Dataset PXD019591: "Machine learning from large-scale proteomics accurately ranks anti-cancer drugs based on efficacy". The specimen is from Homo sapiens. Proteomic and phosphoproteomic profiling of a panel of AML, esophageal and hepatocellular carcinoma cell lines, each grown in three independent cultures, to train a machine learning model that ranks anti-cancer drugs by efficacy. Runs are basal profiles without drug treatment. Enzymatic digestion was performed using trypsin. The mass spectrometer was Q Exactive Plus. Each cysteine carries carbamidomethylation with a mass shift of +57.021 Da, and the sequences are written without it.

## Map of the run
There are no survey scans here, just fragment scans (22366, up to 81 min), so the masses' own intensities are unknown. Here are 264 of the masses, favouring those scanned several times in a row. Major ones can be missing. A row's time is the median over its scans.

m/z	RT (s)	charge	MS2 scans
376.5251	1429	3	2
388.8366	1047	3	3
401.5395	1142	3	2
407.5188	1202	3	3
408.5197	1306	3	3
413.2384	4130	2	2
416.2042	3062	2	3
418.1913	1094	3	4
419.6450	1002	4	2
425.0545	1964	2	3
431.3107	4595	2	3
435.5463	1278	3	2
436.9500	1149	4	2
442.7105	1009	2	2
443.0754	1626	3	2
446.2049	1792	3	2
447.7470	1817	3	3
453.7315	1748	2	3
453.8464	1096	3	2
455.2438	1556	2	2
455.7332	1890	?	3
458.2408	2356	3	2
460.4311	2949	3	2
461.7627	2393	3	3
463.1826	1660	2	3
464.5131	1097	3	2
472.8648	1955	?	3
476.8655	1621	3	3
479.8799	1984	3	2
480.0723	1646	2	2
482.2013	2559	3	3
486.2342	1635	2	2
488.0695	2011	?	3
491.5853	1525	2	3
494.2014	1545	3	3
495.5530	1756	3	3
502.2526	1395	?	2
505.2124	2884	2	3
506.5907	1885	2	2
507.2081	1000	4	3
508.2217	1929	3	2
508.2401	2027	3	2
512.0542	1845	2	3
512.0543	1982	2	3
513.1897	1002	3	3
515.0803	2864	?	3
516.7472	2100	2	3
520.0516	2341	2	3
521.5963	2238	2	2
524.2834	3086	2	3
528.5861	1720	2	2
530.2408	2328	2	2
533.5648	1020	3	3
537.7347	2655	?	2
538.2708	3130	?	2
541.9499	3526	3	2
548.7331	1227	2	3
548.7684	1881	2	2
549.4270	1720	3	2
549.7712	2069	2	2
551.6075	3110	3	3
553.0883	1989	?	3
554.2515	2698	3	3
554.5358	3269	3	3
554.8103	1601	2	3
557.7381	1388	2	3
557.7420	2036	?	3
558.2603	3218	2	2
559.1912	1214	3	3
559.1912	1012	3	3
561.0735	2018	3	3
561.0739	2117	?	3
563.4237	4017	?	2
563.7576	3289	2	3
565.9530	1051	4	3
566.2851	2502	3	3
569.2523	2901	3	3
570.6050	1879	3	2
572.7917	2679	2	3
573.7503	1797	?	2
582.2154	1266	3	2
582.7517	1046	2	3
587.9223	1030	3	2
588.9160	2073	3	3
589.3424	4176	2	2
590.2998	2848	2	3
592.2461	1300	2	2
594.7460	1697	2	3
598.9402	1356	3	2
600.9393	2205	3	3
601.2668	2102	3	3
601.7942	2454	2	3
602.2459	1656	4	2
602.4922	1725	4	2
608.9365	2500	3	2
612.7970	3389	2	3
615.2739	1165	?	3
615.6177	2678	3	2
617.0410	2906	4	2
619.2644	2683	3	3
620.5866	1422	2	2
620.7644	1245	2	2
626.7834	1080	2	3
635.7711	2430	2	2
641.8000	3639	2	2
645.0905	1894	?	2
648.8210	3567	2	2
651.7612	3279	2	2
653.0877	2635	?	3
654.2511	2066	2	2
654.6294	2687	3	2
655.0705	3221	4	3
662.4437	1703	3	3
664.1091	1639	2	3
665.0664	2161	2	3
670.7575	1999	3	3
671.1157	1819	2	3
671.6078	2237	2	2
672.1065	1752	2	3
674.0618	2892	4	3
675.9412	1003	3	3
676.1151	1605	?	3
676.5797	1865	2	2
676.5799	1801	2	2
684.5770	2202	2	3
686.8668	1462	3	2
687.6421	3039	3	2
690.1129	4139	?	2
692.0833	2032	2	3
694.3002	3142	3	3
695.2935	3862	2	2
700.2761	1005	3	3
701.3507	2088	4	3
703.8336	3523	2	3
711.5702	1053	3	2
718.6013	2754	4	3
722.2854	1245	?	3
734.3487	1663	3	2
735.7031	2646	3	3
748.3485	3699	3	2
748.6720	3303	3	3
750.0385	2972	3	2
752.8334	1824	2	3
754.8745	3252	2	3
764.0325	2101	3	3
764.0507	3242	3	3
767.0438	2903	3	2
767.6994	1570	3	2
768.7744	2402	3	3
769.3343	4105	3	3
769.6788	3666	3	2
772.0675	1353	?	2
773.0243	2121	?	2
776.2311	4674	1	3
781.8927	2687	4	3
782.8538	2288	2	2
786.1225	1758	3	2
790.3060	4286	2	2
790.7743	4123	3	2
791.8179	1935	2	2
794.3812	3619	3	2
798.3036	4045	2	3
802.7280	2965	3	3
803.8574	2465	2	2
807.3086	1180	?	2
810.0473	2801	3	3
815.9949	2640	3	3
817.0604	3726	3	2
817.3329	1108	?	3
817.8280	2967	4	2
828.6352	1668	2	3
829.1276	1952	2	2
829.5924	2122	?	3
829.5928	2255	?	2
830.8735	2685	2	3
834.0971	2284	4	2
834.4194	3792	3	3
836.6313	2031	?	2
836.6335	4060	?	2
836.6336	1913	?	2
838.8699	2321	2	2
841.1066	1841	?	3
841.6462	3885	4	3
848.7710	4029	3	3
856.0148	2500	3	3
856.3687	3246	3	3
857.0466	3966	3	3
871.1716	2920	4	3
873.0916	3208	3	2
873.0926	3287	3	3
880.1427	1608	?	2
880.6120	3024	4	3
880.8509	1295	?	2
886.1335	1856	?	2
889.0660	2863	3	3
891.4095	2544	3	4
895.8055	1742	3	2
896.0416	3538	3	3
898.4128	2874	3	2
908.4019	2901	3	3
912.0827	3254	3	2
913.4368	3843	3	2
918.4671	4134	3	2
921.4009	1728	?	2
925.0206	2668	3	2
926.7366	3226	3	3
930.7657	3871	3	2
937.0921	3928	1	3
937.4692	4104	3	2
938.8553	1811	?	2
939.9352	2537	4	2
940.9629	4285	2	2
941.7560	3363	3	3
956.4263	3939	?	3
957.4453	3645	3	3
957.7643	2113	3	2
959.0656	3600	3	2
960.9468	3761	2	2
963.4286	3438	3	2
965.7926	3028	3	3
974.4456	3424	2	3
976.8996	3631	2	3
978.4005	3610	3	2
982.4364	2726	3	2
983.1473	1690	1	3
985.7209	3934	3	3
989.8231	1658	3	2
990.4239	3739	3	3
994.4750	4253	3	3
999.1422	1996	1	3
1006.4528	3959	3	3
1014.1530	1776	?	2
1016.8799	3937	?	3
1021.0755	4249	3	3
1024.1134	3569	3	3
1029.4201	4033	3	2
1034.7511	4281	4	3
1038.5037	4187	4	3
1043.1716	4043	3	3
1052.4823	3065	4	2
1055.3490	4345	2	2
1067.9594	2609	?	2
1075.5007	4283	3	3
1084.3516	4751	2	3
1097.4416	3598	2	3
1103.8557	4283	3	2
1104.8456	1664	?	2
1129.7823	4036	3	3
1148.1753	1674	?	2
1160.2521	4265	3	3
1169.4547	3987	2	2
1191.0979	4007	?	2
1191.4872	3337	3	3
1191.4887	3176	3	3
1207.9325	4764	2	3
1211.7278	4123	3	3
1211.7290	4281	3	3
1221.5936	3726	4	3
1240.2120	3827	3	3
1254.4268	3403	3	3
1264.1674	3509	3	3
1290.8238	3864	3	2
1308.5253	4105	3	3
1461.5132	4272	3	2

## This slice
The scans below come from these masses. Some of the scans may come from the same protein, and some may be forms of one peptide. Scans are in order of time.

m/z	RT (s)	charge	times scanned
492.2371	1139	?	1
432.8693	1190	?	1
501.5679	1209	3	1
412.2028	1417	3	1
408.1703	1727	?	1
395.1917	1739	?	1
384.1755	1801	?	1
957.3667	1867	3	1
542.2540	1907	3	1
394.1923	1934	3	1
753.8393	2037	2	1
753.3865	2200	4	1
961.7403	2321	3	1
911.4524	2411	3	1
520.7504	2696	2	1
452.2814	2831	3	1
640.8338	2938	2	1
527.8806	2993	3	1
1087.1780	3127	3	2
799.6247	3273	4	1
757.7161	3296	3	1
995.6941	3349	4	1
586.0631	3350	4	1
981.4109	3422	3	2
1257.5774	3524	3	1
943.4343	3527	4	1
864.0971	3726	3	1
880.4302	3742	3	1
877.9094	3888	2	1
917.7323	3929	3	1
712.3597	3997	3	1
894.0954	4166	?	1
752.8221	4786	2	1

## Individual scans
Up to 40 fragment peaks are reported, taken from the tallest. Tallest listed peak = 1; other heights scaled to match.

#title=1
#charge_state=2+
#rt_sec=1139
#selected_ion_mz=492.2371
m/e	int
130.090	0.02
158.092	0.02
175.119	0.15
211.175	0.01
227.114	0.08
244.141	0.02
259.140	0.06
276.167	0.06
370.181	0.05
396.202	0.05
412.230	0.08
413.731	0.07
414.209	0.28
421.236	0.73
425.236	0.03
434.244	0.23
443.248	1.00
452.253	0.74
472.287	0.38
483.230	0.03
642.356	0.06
Labelled peaks:
  443.248 parent-H3PO4^2
  472.287 y4
  414.209 b4-H3PO4
  175.119 y1
  227.114 b2-NH3
  642.356 y6-H3PO4
  259.140 y2-NH3
  276.167 y2
  483.230 parent-H2O^2
  244.141 b2
  158.092 y1-NH3
Likeliest peptide: SRTS[+79.9663]PVTR [highly likely]
Source protein: Serine/arginine repetitive matrix protein 2 (SRRM2, Q9UQ35)

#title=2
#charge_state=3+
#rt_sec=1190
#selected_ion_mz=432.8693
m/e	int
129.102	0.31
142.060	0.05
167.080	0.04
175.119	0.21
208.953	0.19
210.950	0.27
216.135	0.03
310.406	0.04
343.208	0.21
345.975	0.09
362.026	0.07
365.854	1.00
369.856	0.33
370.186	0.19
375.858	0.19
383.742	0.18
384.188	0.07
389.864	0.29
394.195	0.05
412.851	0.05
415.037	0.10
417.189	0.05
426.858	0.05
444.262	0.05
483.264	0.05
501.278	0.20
Labelled peaks:
  175.119 y1
  343.208 y3
  501.278 y5
  444.262 y4
  483.264 y5-H2O
  426.858 parent-H2O^3
Likeliest peptide: SQSKS[+79.9663]PTGTPAR [about even]; SQS[+79.9663]KSPTGTPAR [less likely]; S[+79.9663]QSKSPTGTPAR [less likely]
Positional isomers that this scan does not fully resolve.
Source protein: Transformer-2 protein homolog alpha (TRA2A, Q13595)

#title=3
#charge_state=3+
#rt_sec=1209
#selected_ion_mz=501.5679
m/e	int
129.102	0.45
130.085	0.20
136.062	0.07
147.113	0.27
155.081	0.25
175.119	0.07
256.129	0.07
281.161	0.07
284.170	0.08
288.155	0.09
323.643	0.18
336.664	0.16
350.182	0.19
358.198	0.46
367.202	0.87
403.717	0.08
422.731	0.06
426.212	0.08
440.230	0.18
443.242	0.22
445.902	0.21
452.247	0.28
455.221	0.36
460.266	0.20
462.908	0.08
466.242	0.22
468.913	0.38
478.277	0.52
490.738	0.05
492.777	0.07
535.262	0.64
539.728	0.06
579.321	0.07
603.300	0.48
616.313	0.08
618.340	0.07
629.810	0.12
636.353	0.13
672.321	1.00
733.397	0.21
Labelled peaks:
  672.321 b6-H3PO4
  367.202 y7^2
  535.262 b5-H3PO4
  478.277 y4
  603.300 int PRPDH
  358.198 y7-H2O^2
  129.102 y1-H2O
  468.913 parent-H3PO4^3
  147.113 y1
  155.081 int PG
  466.242 int PRPD
  733.397 y7
  445.902 y12^3
  130.085 y1-NH3
  460.266 y4-H2O
  336.664 b6-H3PO4^2
  629.810 b12-H3PO4^2
  284.170 y2
  281.161 y5-H2O^2
  579.321 y5
  618.340 y6-H2O
  256.129 int PGT
Likeliest peptide: S[+79.9663]PRPDHPGTPPHK [almost certain]
Source protein: Wee1-like protein kinase (WEE1, P30291)

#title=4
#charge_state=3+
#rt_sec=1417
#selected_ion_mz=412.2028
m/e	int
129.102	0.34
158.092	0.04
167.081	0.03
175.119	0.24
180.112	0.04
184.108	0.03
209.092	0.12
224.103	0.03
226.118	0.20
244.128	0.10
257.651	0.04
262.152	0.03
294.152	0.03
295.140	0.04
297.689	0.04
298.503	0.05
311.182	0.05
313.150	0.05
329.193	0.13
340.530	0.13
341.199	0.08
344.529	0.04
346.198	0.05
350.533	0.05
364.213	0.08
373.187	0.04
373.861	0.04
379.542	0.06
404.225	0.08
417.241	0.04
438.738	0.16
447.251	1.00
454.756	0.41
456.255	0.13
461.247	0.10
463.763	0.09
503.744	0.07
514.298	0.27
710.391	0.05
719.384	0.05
Labelled peaks:
  447.251 y8-H3PO4^2
  514.298 y4
  175.119 y1
  226.118 b2-H2O
  244.128 b2
  364.213 y6^2
  404.225 y7-NH3^2
  379.542 parent-H3PO4^3
  311.182 int PGR
  710.391 y6-NH3
  313.150 b3-H3PO4
  373.861 y9^3
  257.651 y4^2
  417.241 y3
  158.092 y1-NH3
Likeliest peptide: DKS[+79.9663]PGRPLER [almost certain]
Source protein: Citron Rho-interacting kinase (CIT, O14578)

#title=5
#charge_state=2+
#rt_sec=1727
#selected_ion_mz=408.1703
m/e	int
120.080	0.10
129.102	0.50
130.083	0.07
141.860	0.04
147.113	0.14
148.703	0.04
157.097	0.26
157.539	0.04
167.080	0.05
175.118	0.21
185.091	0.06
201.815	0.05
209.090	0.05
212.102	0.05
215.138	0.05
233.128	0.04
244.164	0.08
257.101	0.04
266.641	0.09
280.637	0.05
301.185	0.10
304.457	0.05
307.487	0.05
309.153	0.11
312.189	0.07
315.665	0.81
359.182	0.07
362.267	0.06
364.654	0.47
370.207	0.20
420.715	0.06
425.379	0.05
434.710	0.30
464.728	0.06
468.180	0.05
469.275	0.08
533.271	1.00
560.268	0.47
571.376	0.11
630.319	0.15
Labelled peaks:
  533.271 y5-H3PO4
  315.665 y6-H3PO4^2
  129.102 y1-H2O
  364.654 y6^2
  157.097 a2
  370.207 y4-H3PO4
  630.319 y6-H3PO4
  147.113 y1
  301.185 y3
  244.164 y2
  359.182 parent-H3PO4^2
  130.083 y1-NH3
  185.091 b2
  468.180 y4
  167.080 b2-H2O
Likeliest peptide: SPYS[+79.9663]GPK [almost certain]
Source protein: RNA-binding protein 39 (RBM39, Q14498)

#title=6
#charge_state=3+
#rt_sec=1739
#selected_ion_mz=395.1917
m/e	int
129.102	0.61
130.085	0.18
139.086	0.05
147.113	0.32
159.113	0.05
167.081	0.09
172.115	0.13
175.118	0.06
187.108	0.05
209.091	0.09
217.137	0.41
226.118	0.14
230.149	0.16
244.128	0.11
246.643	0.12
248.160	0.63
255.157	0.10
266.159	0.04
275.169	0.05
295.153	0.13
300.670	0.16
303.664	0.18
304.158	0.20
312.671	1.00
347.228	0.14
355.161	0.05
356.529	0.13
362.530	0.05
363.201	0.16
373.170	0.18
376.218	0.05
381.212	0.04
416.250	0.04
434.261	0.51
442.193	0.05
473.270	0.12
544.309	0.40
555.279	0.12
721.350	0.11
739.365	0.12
Labelled peaks:
  248.160 y2
  129.102 y1-H2O
  434.261 y4
  147.113 y1
  130.085 y1-NH3
  373.170 b3
  300.670 y6-H3PO4^2
  230.149 y2-H2O
  226.118 b2-H2O
  347.228 y3
  739.365 b7-H3PO4
  555.279 b5-H3PO4
  244.128 b2
  362.530 parent-H3PO4^3
  159.113 int SV-CO
  355.161 b3-H2O
  187.108 int SV
  266.159 y5^2
  416.250 y4-H2O
Likeliest peptide: DKEIS[+79.9663]PSVTK [almost certain]
Source protein: RING1 and YY1-binding protein (RYBP, Q8N488)

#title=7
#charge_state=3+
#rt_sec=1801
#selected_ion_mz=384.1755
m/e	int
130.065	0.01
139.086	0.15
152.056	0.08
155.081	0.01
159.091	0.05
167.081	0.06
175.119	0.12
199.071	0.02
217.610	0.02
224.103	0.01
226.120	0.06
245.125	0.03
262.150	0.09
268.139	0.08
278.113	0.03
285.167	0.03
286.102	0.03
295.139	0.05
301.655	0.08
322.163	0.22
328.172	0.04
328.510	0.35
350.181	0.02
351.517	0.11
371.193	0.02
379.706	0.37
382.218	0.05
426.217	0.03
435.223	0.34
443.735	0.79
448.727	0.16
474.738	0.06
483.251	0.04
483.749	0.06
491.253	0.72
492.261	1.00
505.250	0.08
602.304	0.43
Labelled peaks:
  492.261 y8^2
  443.735 y7^2
  602.304 y5
  379.706 y6^2
  328.510 y8^3
  435.223 y7-NH3^2
  175.119 y1
  351.517 parent-H3PO4^3
  262.150 y2
  301.655 y5^2
  505.250 y4
  483.749 y8-NH3^2
  167.081 b2-H3PO4
  226.120 int PQ
  295.139 b3-H3PO4
  382.218 int PQR
  159.091 immonium W
  483.251 y8-H2O^2
  245.125 y2-NH3
  285.167 int QR
  371.193 y6-NH3^2
  155.081 int PG
Likeliest peptide: S[+79.9663]PQRPGWSR [almost certain]
Source protein: Serine/arginine repetitive matrix protein 2 (SRRM2, Q9UQ35)

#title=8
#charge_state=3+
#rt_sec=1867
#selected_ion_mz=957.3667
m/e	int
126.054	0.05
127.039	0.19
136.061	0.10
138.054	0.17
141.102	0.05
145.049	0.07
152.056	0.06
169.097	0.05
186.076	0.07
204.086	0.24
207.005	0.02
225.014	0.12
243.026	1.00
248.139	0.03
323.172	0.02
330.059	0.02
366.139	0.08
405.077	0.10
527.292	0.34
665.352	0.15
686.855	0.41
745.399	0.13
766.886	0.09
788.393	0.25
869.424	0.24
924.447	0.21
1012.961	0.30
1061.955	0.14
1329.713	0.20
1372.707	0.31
Labelled peaks: no assignments
Likeliest peptide: unknown

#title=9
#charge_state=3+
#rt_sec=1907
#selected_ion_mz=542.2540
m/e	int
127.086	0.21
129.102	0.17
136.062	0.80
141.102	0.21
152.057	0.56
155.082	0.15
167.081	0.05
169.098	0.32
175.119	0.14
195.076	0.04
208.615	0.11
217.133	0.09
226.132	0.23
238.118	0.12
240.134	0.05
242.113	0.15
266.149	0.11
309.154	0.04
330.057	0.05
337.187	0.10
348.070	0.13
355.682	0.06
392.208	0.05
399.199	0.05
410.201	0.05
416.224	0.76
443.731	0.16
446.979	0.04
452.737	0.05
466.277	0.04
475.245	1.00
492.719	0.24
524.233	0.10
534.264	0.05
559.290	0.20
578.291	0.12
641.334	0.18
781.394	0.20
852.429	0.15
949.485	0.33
Labelled peaks:
  475.245 y10-H3PO4^2
  416.224 y4
  949.485 y10-H3PO4
  169.098 int PA
  127.086 a2
  141.102 int PA-CO
  781.394 y8-H3PO4
  559.290 y12-H3PO4^2
  641.334 y6
  155.082 b2
  852.429 y9-H3PO4
  242.113 b3
  175.119 y1
  578.291 b7
  208.615 y4^2
  266.149 int PAP
  524.233 y10^2
  337.187 int PAPA
  355.682 y7-H3PO4^2
  410.201 b5
  240.134 int APA
  399.199 y4-NH3
Likeliest peptide: GPSPAPAPAAS[+79.9663]PQPGSR [almost certain]
Source protein: Zinc finger protein ZFPM1 (ZFPM1, Q8IX07)

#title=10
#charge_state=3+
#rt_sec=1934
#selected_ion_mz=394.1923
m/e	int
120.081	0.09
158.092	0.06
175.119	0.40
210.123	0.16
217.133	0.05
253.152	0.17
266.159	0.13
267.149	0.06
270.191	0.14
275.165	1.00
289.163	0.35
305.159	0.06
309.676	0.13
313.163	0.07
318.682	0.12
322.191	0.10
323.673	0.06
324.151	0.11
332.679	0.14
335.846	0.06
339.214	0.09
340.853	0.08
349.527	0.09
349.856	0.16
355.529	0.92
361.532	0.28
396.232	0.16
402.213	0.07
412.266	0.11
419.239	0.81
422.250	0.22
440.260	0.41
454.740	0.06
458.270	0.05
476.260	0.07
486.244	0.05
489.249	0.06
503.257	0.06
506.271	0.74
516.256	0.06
Labelled peaks:
  419.239 y3
  506.271 y4
  440.260 b4-H3PO4
  175.119 y1
  289.163 b5-H3PO4^2
  361.532 parent-H3PO4^3
  210.123 y3^2
  332.679 b6-H3PO4^2
  270.191 b2
  322.191 y2
  339.214 b3-H3PO4
  120.081 immonium F
  313.163 y5-H2O^2
  402.213 y3-NH3
  305.159 y2-NH3
  489.249 y4-NH3
  454.740 b8-H3PO4^2
  158.092 y1-NH3
Likeliest peptide: RLS[+79.9663]THSPFR [more likely than not]; RLST[+79.9663]HSPFR [less likely]
Positional isomers that this scan does not fully resolve.
Source protein: Protein 4.1 (EPB41, P11171)

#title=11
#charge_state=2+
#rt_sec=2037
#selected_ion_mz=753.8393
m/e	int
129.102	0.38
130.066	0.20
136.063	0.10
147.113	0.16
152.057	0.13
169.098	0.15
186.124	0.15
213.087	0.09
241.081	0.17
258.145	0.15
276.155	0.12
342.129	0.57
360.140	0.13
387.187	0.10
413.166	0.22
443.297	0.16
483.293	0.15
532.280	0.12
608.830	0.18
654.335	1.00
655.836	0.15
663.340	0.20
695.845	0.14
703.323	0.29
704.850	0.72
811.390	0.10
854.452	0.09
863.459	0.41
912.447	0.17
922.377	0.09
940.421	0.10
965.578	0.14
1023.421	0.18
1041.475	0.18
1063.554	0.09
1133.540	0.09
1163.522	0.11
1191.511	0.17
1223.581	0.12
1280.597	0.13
Labelled peaks:
  704.850 parent-H3PO4^2
  129.102 y1-H2O
  1041.475 y9
  147.113 y1
  186.124 b2
  258.145 y2-H2O
  169.098 b2-NH3
  1280.597 y12-H3PO4
  276.155 y2
  1223.581 y11-H3PO4
  811.390 y7
  387.187 y3-H2O
  940.421 y8
  1133.540 b11-H3PO4
Likeliest peptide: KGS[+79.9663]ITEYTAAEEK [highly likely]
Source protein: BCL2/adenovirus E1B 19 kDa protein-interacting protein 2 (BNIP2, Q12982)

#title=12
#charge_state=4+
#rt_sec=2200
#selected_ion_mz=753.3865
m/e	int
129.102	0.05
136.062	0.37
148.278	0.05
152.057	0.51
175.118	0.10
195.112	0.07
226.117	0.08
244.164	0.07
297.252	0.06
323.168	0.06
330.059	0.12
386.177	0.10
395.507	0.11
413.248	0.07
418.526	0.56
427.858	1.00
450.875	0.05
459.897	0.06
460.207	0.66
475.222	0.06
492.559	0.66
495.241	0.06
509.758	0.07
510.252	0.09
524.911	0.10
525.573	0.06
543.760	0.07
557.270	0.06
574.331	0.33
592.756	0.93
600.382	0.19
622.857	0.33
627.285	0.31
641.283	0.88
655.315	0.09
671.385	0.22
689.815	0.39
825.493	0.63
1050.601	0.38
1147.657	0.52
Labelled peaks:
  427.858 b11^3
  592.756 b10^2
  641.283 b11^2
  492.559 b13^3
  460.207 b12^3
  825.493 y7
  1147.657 y10
  689.815 b12^2
  1050.601 y9
  574.331 y10^2
  622.857 y11^2
  671.385 y12^2
  600.382 y5
  395.507 b10^3
  175.118 y1
  524.911 b14^3
  226.117 int PQ
  195.112 int PP
  413.248 y7^2
  543.760 b10-H3PO4^2
  495.241 b9-H3PO4^2
  323.168 int PPQ
Likeliest peptide: VISHDRDS[+79.9663]PPPPPPPPPPPQPQPSLKR [more likely than not]; VIS[+79.9663]HDRDSPPPPPPPPPPPQPQPSLKR [less likely]
Positional isomers that this scan does not fully resolve.
Source protein: Protein virilizer homolog (VIRMA, Q69YN4)

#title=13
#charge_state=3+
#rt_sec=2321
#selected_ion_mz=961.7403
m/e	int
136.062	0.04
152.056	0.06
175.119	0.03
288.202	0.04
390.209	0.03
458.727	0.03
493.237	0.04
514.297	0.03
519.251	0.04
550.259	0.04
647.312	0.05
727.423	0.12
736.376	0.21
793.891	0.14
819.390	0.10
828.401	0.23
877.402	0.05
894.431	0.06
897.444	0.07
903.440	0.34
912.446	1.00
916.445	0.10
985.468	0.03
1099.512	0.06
Labelled peaks:
  819.390 y7
  916.445 y8
  1099.512 y10-H3PO4
  647.312 y5
  550.259 y10-H3PO4^2
  493.237 y9-H3PO4^2
  519.251 y4
  390.209 y3
  458.727 y8^2
  985.468 y9-H3PO4
  175.119 y1
Likeliest peptide: AETEEAAHSVSQEMSVNS[+79.9663]PTAQESQR [highly likely]
Source protein: Zinc finger and BTB domain-containing protein 40 (ZBTB40, Q9NUA8)

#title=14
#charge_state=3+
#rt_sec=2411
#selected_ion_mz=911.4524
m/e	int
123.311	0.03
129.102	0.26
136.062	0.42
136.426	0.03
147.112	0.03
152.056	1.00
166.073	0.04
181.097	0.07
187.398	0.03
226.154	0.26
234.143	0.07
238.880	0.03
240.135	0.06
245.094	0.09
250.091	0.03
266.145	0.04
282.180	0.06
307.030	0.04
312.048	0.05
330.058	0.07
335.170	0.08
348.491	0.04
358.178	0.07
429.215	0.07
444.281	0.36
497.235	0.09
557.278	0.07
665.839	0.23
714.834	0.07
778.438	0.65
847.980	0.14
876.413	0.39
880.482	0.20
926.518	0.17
Labelled peaks:
  778.438 y8-H3PO4
  876.413 y8
  444.281 y4
  129.102 y1-H2O
  245.094 b2
  181.097 b2-CH4SO
  358.178 b3
  429.215 b4
  557.278 b5
  234.143 y2
  282.180 int PLA
  147.112 y1
Likeliest peptide: M[+15.9949]PLAQKPALAPKPTSQT[+79.9663]PPAS[+79.9663]PLSK [about even]; M[+15.9949]PLAQKPALAPKPTS[+79.9663]QTPPAS[+79.9663]PLSK [less likely]; M[+15.9949]PLAQKPALAPKPT[+79.9663]SQTPPAS[+79.9663]PLSK [less likely]
Positional isomers that this scan does not fully resolve.
Source protein: Capping protein-inhibiting regulator of actin dynamics (CRACD, Q6ZU35)

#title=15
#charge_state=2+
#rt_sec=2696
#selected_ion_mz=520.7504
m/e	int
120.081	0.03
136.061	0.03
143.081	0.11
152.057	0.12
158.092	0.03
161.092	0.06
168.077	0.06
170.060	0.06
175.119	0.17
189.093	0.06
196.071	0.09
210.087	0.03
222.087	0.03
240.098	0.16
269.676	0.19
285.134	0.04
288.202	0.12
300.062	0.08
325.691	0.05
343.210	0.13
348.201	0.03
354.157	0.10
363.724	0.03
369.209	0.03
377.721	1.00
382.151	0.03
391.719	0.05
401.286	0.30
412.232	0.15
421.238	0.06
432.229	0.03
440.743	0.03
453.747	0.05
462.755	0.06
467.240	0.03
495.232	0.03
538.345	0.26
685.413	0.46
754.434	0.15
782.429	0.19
Labelled peaks:
  377.721 y6-H3PO4^2
  685.413 y5
  401.286 y3
  538.345 y4
  269.676 y4^2
  175.119 y1
  754.434 y6-H3PO4
  343.210 y5^2
  288.202 y2
  421.238 y7-H3PO4^2
  161.092 a2
  285.134 int FH
  120.081 immonium F
  158.092 y1-NH3
Likeliest peptide: TSS[+79.9663]FHLLR [almost certain]
Source protein: Proline-rich protein 12 (PRR12, Q9ULL5)

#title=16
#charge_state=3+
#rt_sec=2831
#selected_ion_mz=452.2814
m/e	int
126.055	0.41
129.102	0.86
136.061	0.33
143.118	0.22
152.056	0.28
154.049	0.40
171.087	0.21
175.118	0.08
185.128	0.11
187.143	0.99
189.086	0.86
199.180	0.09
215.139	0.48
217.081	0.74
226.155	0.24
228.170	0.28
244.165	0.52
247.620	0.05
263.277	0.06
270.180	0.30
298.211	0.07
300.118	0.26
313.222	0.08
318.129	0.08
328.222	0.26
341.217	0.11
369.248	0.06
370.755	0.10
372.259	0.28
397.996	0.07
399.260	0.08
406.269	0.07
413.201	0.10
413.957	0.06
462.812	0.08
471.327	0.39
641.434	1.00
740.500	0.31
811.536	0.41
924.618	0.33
Labelled peaks:
  641.434 y6
  187.143 int TI-CO
  129.102 y1-H2O
  189.086 a2
  217.081 b2
  244.165 y2
  215.139 int TI
  811.536 y8
  471.327 y4
  924.618 y9
  740.500 y7
  270.180 int VGL
  372.259 y3
  228.170 int VK
  300.118 b3-H2O
  328.222 int TIL
  226.155 y2-H2O
  341.217 int LAVG
  185.128 int LA
  413.201 b4-H2O
  370.755 y7^2
  399.260 int TILA
  462.812 y9^2
  318.129 b3
  298.211 int ILA
  406.269 y8^2
  369.248 int VGLV
Likeliest peptide: SETILAVGLVKPK [almost certain]
Source protein: Nuclear pore complex protein Nup155 (NUP155, O75694)

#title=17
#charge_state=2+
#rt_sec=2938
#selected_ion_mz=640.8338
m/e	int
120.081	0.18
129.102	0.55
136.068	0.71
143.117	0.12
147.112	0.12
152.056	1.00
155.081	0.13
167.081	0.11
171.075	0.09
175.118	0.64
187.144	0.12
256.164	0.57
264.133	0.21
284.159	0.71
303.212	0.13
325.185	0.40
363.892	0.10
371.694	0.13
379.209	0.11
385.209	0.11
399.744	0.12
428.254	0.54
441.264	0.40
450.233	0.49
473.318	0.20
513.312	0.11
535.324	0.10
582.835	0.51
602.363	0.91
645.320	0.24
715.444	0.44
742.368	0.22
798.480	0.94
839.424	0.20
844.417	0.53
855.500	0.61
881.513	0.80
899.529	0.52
Labelled peaks:
  798.480 y7-H3PO4
  602.363 y5
  284.159 b3
  175.118 y1
  256.164 a3
  899.529 y8-H3PO4
  715.444 y6
  473.318 y4
  303.212 y2
  399.744 y7-H3PO4^2
  385.209 b4
  535.324 y10-H3PO4^2
  171.075 b2
Likeliest peptide: [+42.0106]-AGITT[+79.9663]IEAVKR [almost certain]
Source protein: Isoform 2 of Tropomyosin alpha-3 chain (TPM3, P06753-2) (or a close relative)

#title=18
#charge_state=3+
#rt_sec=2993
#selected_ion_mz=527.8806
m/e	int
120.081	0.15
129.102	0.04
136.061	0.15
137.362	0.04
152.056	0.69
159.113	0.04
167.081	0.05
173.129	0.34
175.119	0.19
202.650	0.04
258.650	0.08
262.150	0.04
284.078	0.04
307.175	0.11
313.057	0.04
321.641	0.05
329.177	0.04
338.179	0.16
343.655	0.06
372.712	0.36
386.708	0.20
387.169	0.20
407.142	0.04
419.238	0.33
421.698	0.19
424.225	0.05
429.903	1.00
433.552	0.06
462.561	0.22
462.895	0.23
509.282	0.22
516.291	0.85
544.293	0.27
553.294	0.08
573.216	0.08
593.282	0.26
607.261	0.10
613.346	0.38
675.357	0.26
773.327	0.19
Labelled peaks:
  516.291 y4
  613.346 y5
  419.238 y3
  175.119 y1
  120.081 immonium F
  307.175 y5^2
  607.261 b5-H3PO4
  258.650 y4^2
Likeliest peptide: S[+79.9663]LSRT[+79.9663]PS[+79.9663]PPPFR [less likely]; SLS[+79.9663]RT[+79.9663]PS[+79.9663]PPPFR [less likely]; S[+79.9663]LS[+79.9663]RTPS[+79.9663]PPPFR [less likely]
Positional isomers that this scan does not fully resolve.
Source protein: Arginine/serine-rich coiled-coil protein 2 (RSRC2, Q7L4I2), if the peptide is right

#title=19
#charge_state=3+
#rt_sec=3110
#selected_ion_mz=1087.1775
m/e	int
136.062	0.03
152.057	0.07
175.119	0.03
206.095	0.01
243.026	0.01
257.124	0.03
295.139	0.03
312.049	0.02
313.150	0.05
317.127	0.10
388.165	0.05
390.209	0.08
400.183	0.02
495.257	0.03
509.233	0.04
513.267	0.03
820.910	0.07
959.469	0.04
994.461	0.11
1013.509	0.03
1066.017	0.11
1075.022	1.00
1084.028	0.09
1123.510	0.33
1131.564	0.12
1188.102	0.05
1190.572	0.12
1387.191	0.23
Labelled peaks:
  1075.022 y20-H3PO4^2
  1131.564 y21-H3PO4^2
  1190.572 y11
  994.461 y9
  317.127 b3
  390.209 y3
  820.910 y15-H3PO4^2
  1188.102 y22-H3PO4^2
  313.150 int PSQ
  388.165 b4
  509.233 int PPAQD
  295.139 int PSQ-H2O
  1013.509 b10
  513.267 int PSQSL
  257.124 int GQA
  175.119 y1
  400.183 int PSQS
Likeliest peptide: MGQAPSQSLLPPAQDQPRS[+79.9663]PVPSAFSDQSR [highly likely]
Source protein: Serine/arginine repetitive matrix protein 2 (SRRM2, Q9UQ35)

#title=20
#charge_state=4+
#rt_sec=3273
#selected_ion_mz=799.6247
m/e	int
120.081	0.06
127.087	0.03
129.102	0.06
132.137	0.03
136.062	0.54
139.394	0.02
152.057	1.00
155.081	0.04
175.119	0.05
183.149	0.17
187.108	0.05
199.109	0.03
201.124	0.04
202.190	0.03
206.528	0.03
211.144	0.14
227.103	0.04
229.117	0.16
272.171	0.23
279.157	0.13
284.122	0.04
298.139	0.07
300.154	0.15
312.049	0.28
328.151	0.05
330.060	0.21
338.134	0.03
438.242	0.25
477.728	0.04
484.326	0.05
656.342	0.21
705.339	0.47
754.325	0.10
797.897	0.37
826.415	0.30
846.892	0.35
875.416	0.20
Labelled peaks:
  705.339 y13-H3PO4^2
  846.892 y16-H3PO4^2
  438.242 y4-H3PO4
  272.171 y2
  875.416 y17-H3PO4^2
  229.117 b2
  300.154 b3
  754.325 y13^2
  298.139 int PEA
  175.119 y1
  284.122 int PGE
  201.124 a2
Likeliest peptide: VEAVEEPEAAPILGPGEPGPQAPSRT[+79.9663]PS[+79.9663]PR [more likely than not]; VEAVEEPEAAPILGPGEPGPQAPS[+79.9663]RTPS[+79.9663]PR [less likely]
Positional isomers that this scan does not fully resolve.
Source protein: Zinc finger protein ZFPM1 (ZFPM1, Q8IX07)

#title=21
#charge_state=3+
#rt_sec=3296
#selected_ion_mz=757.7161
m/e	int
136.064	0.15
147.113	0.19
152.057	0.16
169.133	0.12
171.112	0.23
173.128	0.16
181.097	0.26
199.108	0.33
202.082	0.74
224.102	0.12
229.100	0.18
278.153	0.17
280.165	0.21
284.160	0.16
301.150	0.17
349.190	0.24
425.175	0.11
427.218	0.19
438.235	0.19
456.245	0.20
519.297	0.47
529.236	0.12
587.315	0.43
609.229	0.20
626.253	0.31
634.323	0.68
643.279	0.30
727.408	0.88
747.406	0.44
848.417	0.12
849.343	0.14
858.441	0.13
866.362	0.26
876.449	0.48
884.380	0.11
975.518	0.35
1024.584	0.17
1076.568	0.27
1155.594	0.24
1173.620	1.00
Labelled peaks:
  1173.620 y11
  202.082 b2
  634.323 y6
  876.449 y8
  519.297 y5
  747.406 y7
  587.315 y11^2
  975.518 y9
  199.108 int TP
  626.253 b6-NH3
  643.279 b6
  1076.568 y10
  181.097 int TP-H2O
  349.190 y3
  171.112 int GL
  456.245 int PGSIT
  427.218 int PTVE
  147.113 y1
  278.153 y2
  301.150 b3
  858.441 y8-H2O
  529.236 b5
  884.380 b9
Likeliest peptide: SNVNNNPGSITPTVELN[+0.9840]GLAMK [almost certain]
Source protein: Double-stranded RNA-binding protein Staufen homolog 2 (STAU2, Q9NUL3)

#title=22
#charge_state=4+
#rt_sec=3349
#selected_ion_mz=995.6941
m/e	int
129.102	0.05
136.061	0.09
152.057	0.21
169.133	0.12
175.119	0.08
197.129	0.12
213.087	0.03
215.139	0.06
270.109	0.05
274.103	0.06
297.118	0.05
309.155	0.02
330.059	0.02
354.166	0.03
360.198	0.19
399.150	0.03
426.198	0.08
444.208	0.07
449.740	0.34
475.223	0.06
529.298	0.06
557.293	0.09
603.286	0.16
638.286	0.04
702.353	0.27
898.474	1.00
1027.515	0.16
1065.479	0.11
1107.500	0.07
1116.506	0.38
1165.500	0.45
Labelled peaks:
  898.474 y8
  449.740 y8^2
  702.353 y6
  360.198 y3
  1027.515 y9
  603.286 y5
  169.133 int PV-CO
  197.129 int PV
  175.119 y1
  475.223 y4
  215.139 a2
  270.109 int GPD
  399.150 int GPDE
  213.087 int PD
  354.166 b3-H2O
Likeliest peptide: ELEGQEPEPRPTEEEPGS[+79.9663]PWSGPDELEPVVQDGQR [about even]; ELEGQEPEPRPTEEEPGSPWS[+79.9663]GPDELEPVVQDGQR [less likely]; ELEGQEPEPRPT[+79.9663]EEEPGSPWSGPDELEPVVQDGQR [less likely]
Positional isomers that this scan does not fully resolve.
Source protein: Zinc finger protein ZFPM1 (ZFPM1, Q8IX07), if the peptide is right

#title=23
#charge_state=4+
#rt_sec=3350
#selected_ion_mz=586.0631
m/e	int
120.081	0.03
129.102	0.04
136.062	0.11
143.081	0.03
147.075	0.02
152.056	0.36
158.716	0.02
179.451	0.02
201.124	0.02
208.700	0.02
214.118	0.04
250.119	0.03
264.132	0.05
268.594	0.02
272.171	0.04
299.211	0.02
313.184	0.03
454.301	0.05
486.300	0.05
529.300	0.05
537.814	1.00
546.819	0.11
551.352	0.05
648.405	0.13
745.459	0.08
Labelled peaks:
  648.405 y6
  745.459 y7
  551.352 y5
  454.301 y4
  214.118 b3
  129.102 y1-H2O
  143.081 b2
Likeliest peptide: AAALQALQAQAPTS[+79.9663]PPPPPPPLK [more likely than not]; AAALQALQAQAPT[+79.9663]SPPPPPPPLK [less likely]
Positional isomers that this scan does not fully resolve.
Source protein: Zinc finger protein 579 (ZNF579, Q8NAF0)

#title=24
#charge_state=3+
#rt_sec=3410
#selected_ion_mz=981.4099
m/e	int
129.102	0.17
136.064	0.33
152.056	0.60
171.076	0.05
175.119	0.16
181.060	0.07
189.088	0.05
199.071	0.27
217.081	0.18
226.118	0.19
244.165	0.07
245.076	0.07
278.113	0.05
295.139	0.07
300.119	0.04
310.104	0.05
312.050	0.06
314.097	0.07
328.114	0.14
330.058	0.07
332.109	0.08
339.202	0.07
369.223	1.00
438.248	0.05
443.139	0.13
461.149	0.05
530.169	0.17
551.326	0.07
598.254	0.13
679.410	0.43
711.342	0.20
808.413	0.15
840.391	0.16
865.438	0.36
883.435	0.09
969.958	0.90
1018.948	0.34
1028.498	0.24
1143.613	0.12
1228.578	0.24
Labelled peaks:
  369.223 y3
  969.958 y17-H3PO4^2
  865.438 y8-H3PO4
  1018.948 y17^2
  199.071 b2-H2O
  1228.578 y11-H3PO4
  1028.498 y9-H3PO4
  711.342 int PFDTHL
  226.118 int QP
  217.081 b2
  530.169 b5-H2O
  175.119 y1
  808.413 y7-H3PO4
  328.114 b3-H2O
  443.139 b4-H2O
  332.109 int SED
  314.097 int SED-H2O
  245.076 int ED
  551.326 y5-H3PO4
  438.248 y4-H3PO4
  189.088 a2
  461.149 b4
Likeliest peptide: ESEDSETQPFDTHLEAYGPCLS[+79.9663]PPR [highly likely]
Source protein: Mediator of DNA damage checkpoint protein 1 (MDC1, Q14676)

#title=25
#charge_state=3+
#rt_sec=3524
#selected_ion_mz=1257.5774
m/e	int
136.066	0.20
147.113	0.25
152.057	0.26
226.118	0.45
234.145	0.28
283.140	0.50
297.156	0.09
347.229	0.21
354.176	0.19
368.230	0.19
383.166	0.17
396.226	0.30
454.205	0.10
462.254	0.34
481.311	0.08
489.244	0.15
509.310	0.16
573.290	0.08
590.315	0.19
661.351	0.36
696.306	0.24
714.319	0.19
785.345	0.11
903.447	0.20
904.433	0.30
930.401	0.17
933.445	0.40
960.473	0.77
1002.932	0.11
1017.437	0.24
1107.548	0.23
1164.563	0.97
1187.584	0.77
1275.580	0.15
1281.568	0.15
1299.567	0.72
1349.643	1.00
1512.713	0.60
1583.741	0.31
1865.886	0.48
Labelled peaks:
  1349.643 y14
  1164.563 y12
  960.473 y10
  1187.584 y24^2
  1299.567 b16-H3PO4
  1512.713 y15
  283.140 int PGQ
  1865.886 y19
  226.118 int QP
  933.445 y19^2
  661.351 y6
  462.254 y4
  1583.741 y16
  396.226 int PQGL
  234.145 y2
  147.113 y1
  1017.437 b13-H3PO4
  696.306 b10-H2O
  1107.548 y11
  347.229 y3
  903.447 y9
  590.315 y5
  354.176 int QPQ
  714.319 b10
  930.401 b12-H2O
  383.166 b6-H2O
  509.310 int PQGLL
  1275.580 y13-NH3
  785.345 b11
  454.205 b7-H2O
  297.156 int PQA
  573.290 y5-NH3
Likeliest peptide: ASGAGGAGGQAYS[+79.9663]PGQPQGLLGPQAYGQGFGGGQAQDLSK [highly likely]
Source protein: Proline-rich protein 12 (PRR12, Q9ULL5)

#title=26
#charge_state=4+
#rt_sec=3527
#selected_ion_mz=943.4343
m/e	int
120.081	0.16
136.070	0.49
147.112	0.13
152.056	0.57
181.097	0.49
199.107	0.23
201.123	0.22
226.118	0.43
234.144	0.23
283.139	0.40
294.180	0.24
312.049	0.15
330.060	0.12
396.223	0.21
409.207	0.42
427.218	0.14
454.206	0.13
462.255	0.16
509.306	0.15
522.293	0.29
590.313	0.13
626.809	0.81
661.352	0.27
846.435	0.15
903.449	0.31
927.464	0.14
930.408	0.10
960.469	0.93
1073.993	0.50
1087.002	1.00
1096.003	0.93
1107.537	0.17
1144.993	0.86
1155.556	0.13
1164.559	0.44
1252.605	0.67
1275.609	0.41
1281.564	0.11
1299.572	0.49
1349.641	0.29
Same neutral mass as scan 25, at another charge and at about the same time. The peaks in common include that scan's y4, y5, y6, y9, y10, y11, y12 and y14.
Labelled peaks:
  960.469 y10
  1299.572 b16-H3PO4
  1164.559 y12
  283.139 int PGQ
  903.449 y9
  1349.641 y14
  661.352 y6
  234.144 y2
  396.223 int PQGL
  1107.537 y11
  120.081 immonium F
  462.255 y4
  509.306 int PQGLL
  846.435 y8
  590.313 y5
  147.112 y1
  454.206 b7-H2O
  930.408 b12-H2O
Likeliest peptide: ASGAGGAGGQAYS[+79.9663]PGQPQGLLGPQAYGQGFGGGQAQDLSK [more likely than not]; AS[+79.9663]GAGGAGGQAYSPGQPQGLLGPQAYGQGFGGGQAQDLSK [less likely]
Positional isomers that this scan does not fully resolve.
Source protein: Proline-rich protein 12 (PRR12, Q9ULL5)

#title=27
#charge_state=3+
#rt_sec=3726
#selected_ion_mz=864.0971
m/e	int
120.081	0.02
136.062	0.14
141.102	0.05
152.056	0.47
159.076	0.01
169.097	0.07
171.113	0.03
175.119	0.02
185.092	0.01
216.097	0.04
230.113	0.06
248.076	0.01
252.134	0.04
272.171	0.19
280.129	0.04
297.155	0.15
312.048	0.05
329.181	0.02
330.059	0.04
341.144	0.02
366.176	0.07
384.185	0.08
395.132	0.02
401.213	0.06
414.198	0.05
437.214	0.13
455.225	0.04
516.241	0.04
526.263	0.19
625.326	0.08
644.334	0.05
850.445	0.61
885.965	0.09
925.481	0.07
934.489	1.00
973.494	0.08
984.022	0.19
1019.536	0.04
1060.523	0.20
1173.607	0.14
Labelled peaks:
  934.489 y17^2
  850.445 y15^2
  1060.523 y9
  272.171 y2
  984.022 y18^2
  526.263 b6-H3PO4
  297.155 b3-H3PO4
  1173.607 y10
  885.965 y16^2
  973.494 y8
  625.326 b7-H3PO4
  384.185 b4-H3PO4
  169.097 b2-H3PO4
  925.481 y17-H2O^2
  401.213 y3
  230.113 int SAA
  644.334 y5
  414.198 int PTSQ
  1019.536 y19^2
  455.225 b5-H3PO4
  516.241 y4
  216.097 int QS
  171.113 int AV
  395.132 b3
  175.119 y1
  329.181 int SQL
  159.076 int SA
Likeliest peptide: S[+79.9663]VQSAAVPAPTSQLLSSLEKDEPR [almost certain]
Source protein: Msx2-interacting protein (SPEN, Q96T58)

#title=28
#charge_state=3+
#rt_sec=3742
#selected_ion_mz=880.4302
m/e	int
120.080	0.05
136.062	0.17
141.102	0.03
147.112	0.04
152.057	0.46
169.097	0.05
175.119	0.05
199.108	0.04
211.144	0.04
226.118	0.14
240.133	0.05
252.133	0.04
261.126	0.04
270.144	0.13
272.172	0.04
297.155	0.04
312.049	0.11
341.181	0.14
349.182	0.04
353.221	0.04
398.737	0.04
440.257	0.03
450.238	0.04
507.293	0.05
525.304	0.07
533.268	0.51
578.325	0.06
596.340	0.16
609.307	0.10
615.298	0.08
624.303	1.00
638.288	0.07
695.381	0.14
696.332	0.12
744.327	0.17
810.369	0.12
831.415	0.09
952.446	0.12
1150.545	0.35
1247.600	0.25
Labelled peaks:
  624.303 y12^2
  533.268 y5
  1150.545 y11
  1247.600 y12
  596.340 b7
  341.181 b4
  270.144 b3
  952.446 y9
  696.332 y6
  810.369 y7
  615.298 y12-H2O^2
  525.304 b6
  578.325 b7-H2O
  507.293 b6-H2O
  169.097 int PA
  175.119 y1
  240.133 int PAA
  199.108 b2
  252.133 b3-H2O
  353.221 int PAAL
  349.182 y3
  141.102 int PA-CO
Likeliest peptide: TPAALAALS[+79.9663]LTGSGTPPTAANYPSSSR [less likely]; TPAALAALSLTGS[+79.9663]GTPPTAANYPSSSR [less likely]; TPAALAALSLTGSGT[+79.9663]PPTAANYPSSSR [less likely]; TPAALAALSLT[+79.9663]GSGTPPTAANYPSSSR [less likely]
Positional isomers that this scan does not fully resolve.
Source protein: Serine/arginine repetitive matrix protein 2 (SRRM2, Q9UQ35)

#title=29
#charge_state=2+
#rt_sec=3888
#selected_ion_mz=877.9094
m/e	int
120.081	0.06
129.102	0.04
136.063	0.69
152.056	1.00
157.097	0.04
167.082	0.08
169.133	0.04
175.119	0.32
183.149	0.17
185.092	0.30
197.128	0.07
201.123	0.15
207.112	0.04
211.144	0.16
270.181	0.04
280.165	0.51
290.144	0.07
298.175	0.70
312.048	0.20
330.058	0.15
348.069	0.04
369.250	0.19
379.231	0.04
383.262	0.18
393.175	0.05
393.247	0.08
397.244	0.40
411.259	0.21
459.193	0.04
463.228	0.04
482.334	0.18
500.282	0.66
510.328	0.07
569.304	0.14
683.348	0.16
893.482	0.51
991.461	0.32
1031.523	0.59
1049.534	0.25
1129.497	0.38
Labelled peaks:
  298.175 b3
  500.282 y4
  893.482 y8-H3PO4
  280.165 b3-H2O
  397.244 int PSIV
  991.461 y8
  175.119 y1
  185.092 int PS
  411.259 b4
  482.334 a5
  383.262 a4
  183.149 a2
  211.144 b2
  683.348 y6-H3PO4
  201.123 int SI
  569.304 y5-H3PO4
  393.247 b4-H2O
  167.082 int PS-H2O
  290.144 y2
  510.328 b5
  157.097 int PS-CO
  270.181 a3
Likeliest peptide: IPSIVSS[+79.9663]PLNS[+79.9663]PLDR [more likely than not]; IPSIVS[+79.9663]SPLNS[+79.9663]PLDR [less likely]
Positional isomers that this scan does not fully resolve.
Source protein: Nuclear pore complex protein Nup153 (NUP153, P49790)

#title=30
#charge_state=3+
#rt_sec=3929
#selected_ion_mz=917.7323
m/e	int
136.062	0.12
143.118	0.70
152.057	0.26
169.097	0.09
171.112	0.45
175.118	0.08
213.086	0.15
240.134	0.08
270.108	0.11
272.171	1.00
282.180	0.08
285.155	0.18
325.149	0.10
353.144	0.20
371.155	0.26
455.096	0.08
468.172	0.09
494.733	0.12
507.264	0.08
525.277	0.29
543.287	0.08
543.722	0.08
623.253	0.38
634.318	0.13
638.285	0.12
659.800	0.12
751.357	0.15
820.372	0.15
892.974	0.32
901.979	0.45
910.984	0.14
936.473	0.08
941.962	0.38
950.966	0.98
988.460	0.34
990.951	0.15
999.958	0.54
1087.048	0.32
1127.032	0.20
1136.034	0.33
Labelled peaks:
  272.171 y2
  143.118 a2
  999.958 y19-H3PO4^2
  171.112 b2
  623.253 y5
  988.460 y9-H3PO4
  525.277 y5-H3PO4
  371.155 int PDGT
  285.155 b3
  820.372 y7-H3PO4
  213.086 int PD
  494.733 y9-H3PO4^2
  270.108 int PDG
  169.097 int PA
  543.722 y9^2
  282.180 int PAL
  936.473 b10
  175.118 y1
Likeliest peptide: GLNPDGTPALSTLGGFS[+79.9663]PAS[+79.9663]KPSS[+79.9663]PR [more likely than not]; GLNPDGTPALSTLGGFS[+79.9663]PAS[+79.9663]KPS[+79.9663]SPR [less likely]; GLNPDGTPALST[+79.9663]LGGFSPAS[+79.9663]KPSS[+79.9663]PR [less likely]
Positional isomers that this scan does not fully resolve.
Source protein: Cyclin-L1 (CCNL1, Q9UK58)

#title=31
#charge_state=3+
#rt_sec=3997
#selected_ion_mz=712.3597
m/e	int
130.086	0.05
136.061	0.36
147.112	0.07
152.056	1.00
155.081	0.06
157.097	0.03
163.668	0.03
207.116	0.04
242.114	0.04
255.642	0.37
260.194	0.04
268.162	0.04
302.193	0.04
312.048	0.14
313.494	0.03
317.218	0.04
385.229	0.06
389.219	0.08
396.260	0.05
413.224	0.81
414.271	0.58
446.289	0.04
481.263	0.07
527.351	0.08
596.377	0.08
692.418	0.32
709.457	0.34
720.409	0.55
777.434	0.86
Labelled peaks:
  777.434 b7
  413.224 b3
  414.271 y4
  720.409 b6
  255.642 b4^2
  709.457 y7-H3PO4
  692.418 a6
  596.377 y6-H3PO4
  527.351 y5
  389.219 b7^2
  147.112 y1
  481.263 b9^2
  385.229 a3
  155.081 int GP
  396.260 y4-H2O
  130.086 y1-NH3
  268.162 int PLG
  242.114 int GPS
  317.218 y3
  207.116 b3^2
  260.194 y2
Likeliest peptide: RQQPPLGPSS[+79.9663]SLLS[+79.9663]LPGLK [about even]; RQQPPLGPSSS[+79.9663]LLS[+79.9663]LPGLK [less likely]; RQQPPLGPS[+79.9663]SSLLS[+79.9663]LPGLK [less likely]
Positional isomers that this scan does not fully resolve.
Source protein: TBC1 domain family member 10B (TBC1D10B, Q4KMP7)

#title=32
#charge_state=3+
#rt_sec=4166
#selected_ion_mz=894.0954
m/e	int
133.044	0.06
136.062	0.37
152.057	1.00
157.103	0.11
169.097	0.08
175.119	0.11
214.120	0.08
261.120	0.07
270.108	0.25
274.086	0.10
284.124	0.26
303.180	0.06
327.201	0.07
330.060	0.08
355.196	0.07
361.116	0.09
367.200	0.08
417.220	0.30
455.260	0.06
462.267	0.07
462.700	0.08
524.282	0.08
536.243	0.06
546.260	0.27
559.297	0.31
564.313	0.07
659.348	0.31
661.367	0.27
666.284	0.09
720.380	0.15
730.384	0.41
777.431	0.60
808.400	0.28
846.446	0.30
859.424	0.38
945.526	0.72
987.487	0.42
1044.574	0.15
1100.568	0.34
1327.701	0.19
Labelled peaks:
  987.487 y9
  730.384 y7
  859.424 y8
  1100.568 y10
  659.348 y6
  417.220 y4
  546.260 y5
  175.119 y1
  367.200 b4-H3PO4
  214.120 int AAA
  327.201 int AAAL
  303.180 y3
Likeliest peptide: PS[+79.9663]SLLGAAM[+15.9949]PASTSAAALQEALENAGR [about even]; PSS[+79.9663]LLGAAM[+15.9949]PASTSAAALQEALENAGR [about even]
Positional isomers that this scan does not fully resolve.
Source protein: Nuclear pore complex protein Nup155 (NUP155, O75694)

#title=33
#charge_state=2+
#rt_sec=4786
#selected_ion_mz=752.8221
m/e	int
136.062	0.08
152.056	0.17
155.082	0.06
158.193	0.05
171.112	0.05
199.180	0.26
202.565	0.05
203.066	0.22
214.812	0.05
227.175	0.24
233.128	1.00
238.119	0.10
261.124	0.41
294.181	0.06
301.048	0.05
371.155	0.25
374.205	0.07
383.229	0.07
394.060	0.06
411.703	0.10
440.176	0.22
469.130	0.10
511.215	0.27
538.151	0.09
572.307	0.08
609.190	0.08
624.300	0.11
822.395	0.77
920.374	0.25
Labelled peaks:
  199.180 a2
  371.155 y4-H3PO4
  920.374 y9-H3PO4
  227.175 b2
  203.066 y2-H3PO4
  469.130 y4
  538.151 y5-H3PO4
  572.307 int PYPTL
  609.190 y6-H3PO4
  383.229 int PTLA
  374.205 int LPY
  301.048 y2
Likeliest peptide: LLPYPTLAS[+79.9663]PAS[+79.9663]D [highly likely]
Source protein: TCF3 fusion partner (TFPT, P0C1Z6)

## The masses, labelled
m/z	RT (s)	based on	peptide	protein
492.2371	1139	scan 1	SRTS[+79.9663]PVTR	SRRM2
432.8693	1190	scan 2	SQSKS[+79.9663]PTGTPAR (site uncertain)	TRA2A
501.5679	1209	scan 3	S[+79.9663]PRPDHPGTPPHK	WEE1
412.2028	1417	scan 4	DKS[+79.9663]PGRPLER	CIT
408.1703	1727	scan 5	SPYS[+79.9663]GPK	RBM39
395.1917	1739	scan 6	DKEIS[+79.9663]PSVTK	RYBP
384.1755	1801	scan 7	S[+79.9663]PQRPGWSR	SRRM2
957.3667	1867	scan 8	unknown	-
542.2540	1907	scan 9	GPSPAPAPAAS[+79.9663]PQPGSR	ZFPM1
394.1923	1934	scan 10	RLS[+79.9663]THSPFR (site uncertain)	EPB41
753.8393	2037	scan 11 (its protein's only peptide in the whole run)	KGS[+79.9663]ITEYTAAEEK	BNIP2 (rests on one peptide)
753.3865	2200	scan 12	VISHDRDS[+79.9663]PPPPPPPPPPPQPQPSLKR (site uncertain)	VIRMA
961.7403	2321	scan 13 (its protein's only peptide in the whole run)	AETEEAAHSVSQEMSVNS[+79.9663]PTAQESQR	ZBTB40 (rests on one peptide)
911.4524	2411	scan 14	M[+15.9949]PLAQKPALAPKPTSQT[+79.9663]PPAS[+79.9663]PLSK (site uncertain)	CRACD
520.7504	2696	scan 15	TSS[+79.9663]FHLLR	PRR12
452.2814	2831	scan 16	SETILAVGLVKPK	NUP155
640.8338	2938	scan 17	[+42.0106]-AGITT[+79.9663]IEAVKR	TPM3 (or a close relative)
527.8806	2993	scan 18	S[+79.9663]LSRT[+79.9663]PS[+79.9663]PPPFR (only a guess)	RSRC2, if the peptide is right
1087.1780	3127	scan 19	MGQAPSQSLLPPAQDQPRS[+79.9663]PVPSAFSDQSR	SRRM2
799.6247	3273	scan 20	VEAVEEPEAAPILGPGEPGPQAPSRT[+79.9663]PS[+79.9663]PR (site uncertain)	ZFPM1
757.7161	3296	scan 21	SNVNNNPGSITPTVELN[+0.9840]GLAMK	STAU2
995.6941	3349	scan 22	ELEGQEPEPRPTEEEPGS[+79.9663]PWSGPDELEPVVQDGQR (only a guess)	ZFPM1, if the peptide is right
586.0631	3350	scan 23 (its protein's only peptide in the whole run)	AAALQALQAQAPTS[+79.9663]PPPPPPPLK (site uncertain)	ZNF579 (rests on one peptide)
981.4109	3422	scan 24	ESEDSETQPFDTHLEAYGPCLS[+79.9663]PPR	MDC1
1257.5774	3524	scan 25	ASGAGGAGGQAYS[+79.9663]PGQPQGLLGPQAYGQGFGGGQAQDLSK	PRR12
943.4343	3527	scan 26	ASGAGGAGGQAYS[+79.9663]PGQPQGLLGPQAYGQGFGGGQAQDLSK (site uncertain)	PRR12
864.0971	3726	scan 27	S[+79.9663]VQSAAVPAPTSQLLSSLEKDEPR	SPEN
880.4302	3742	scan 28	TPAALAALS[+79.9663]LTGSGTPPTAANYPSSSR (site uncertain)	SRRM2
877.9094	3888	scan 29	IPSIVSS[+79.9663]PLNS[+79.9663]PLDR (site uncertain)	NUP153
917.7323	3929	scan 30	GLNPDGTPALSTLGGFS[+79.9663]PAS[+79.9663]KPSS[+79.9663]PR (site uncertain)	CCNL1
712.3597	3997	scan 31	RQQPPLGPSS[+79.9663]SLLS[+79.9663]LPGLK (site uncertain)	TBC1D10B
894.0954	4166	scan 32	PS[+79.9663]SLLGAAM[+15.9949]PASTSAAALQEALENAGR (site uncertain)	NUP155
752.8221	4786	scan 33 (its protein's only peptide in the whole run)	LLPYPTLAS[+79.9663]PAS[+79.9663]D	TFPT (rests on one peptide)

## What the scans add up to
- Scans 1, 7, 19 and 28: 4 peptides of Serine/arginine repetitive matrix protein 2 (SRRM2, Q9UQ35). These scans cover residues 536-544, 1984-1991, 2302-2328 and 2431-2460 of its 2752 residues.
- Scans 9 and 20: 2 peptides of Zinc finger protein ZFPM1 (ZFPM1, Q8IX07). These scans cover residues 464-493 and 899-915 of its 1006 residues. Scan 22 may belong here too.
- Scans 15, 25 and 26: 2 peptides of Proline-rich protein 12 (PRR12, Q9ULL5). These scans cover residues 432-471 and 1075-1082 of its 2036 residues.
- Scans 16 and 32: 2 peptides of Nuclear pore complex protein Nup155 (NUP155, O75694). These scans cover residues 2-28 and 141-153 of its 1391 residues.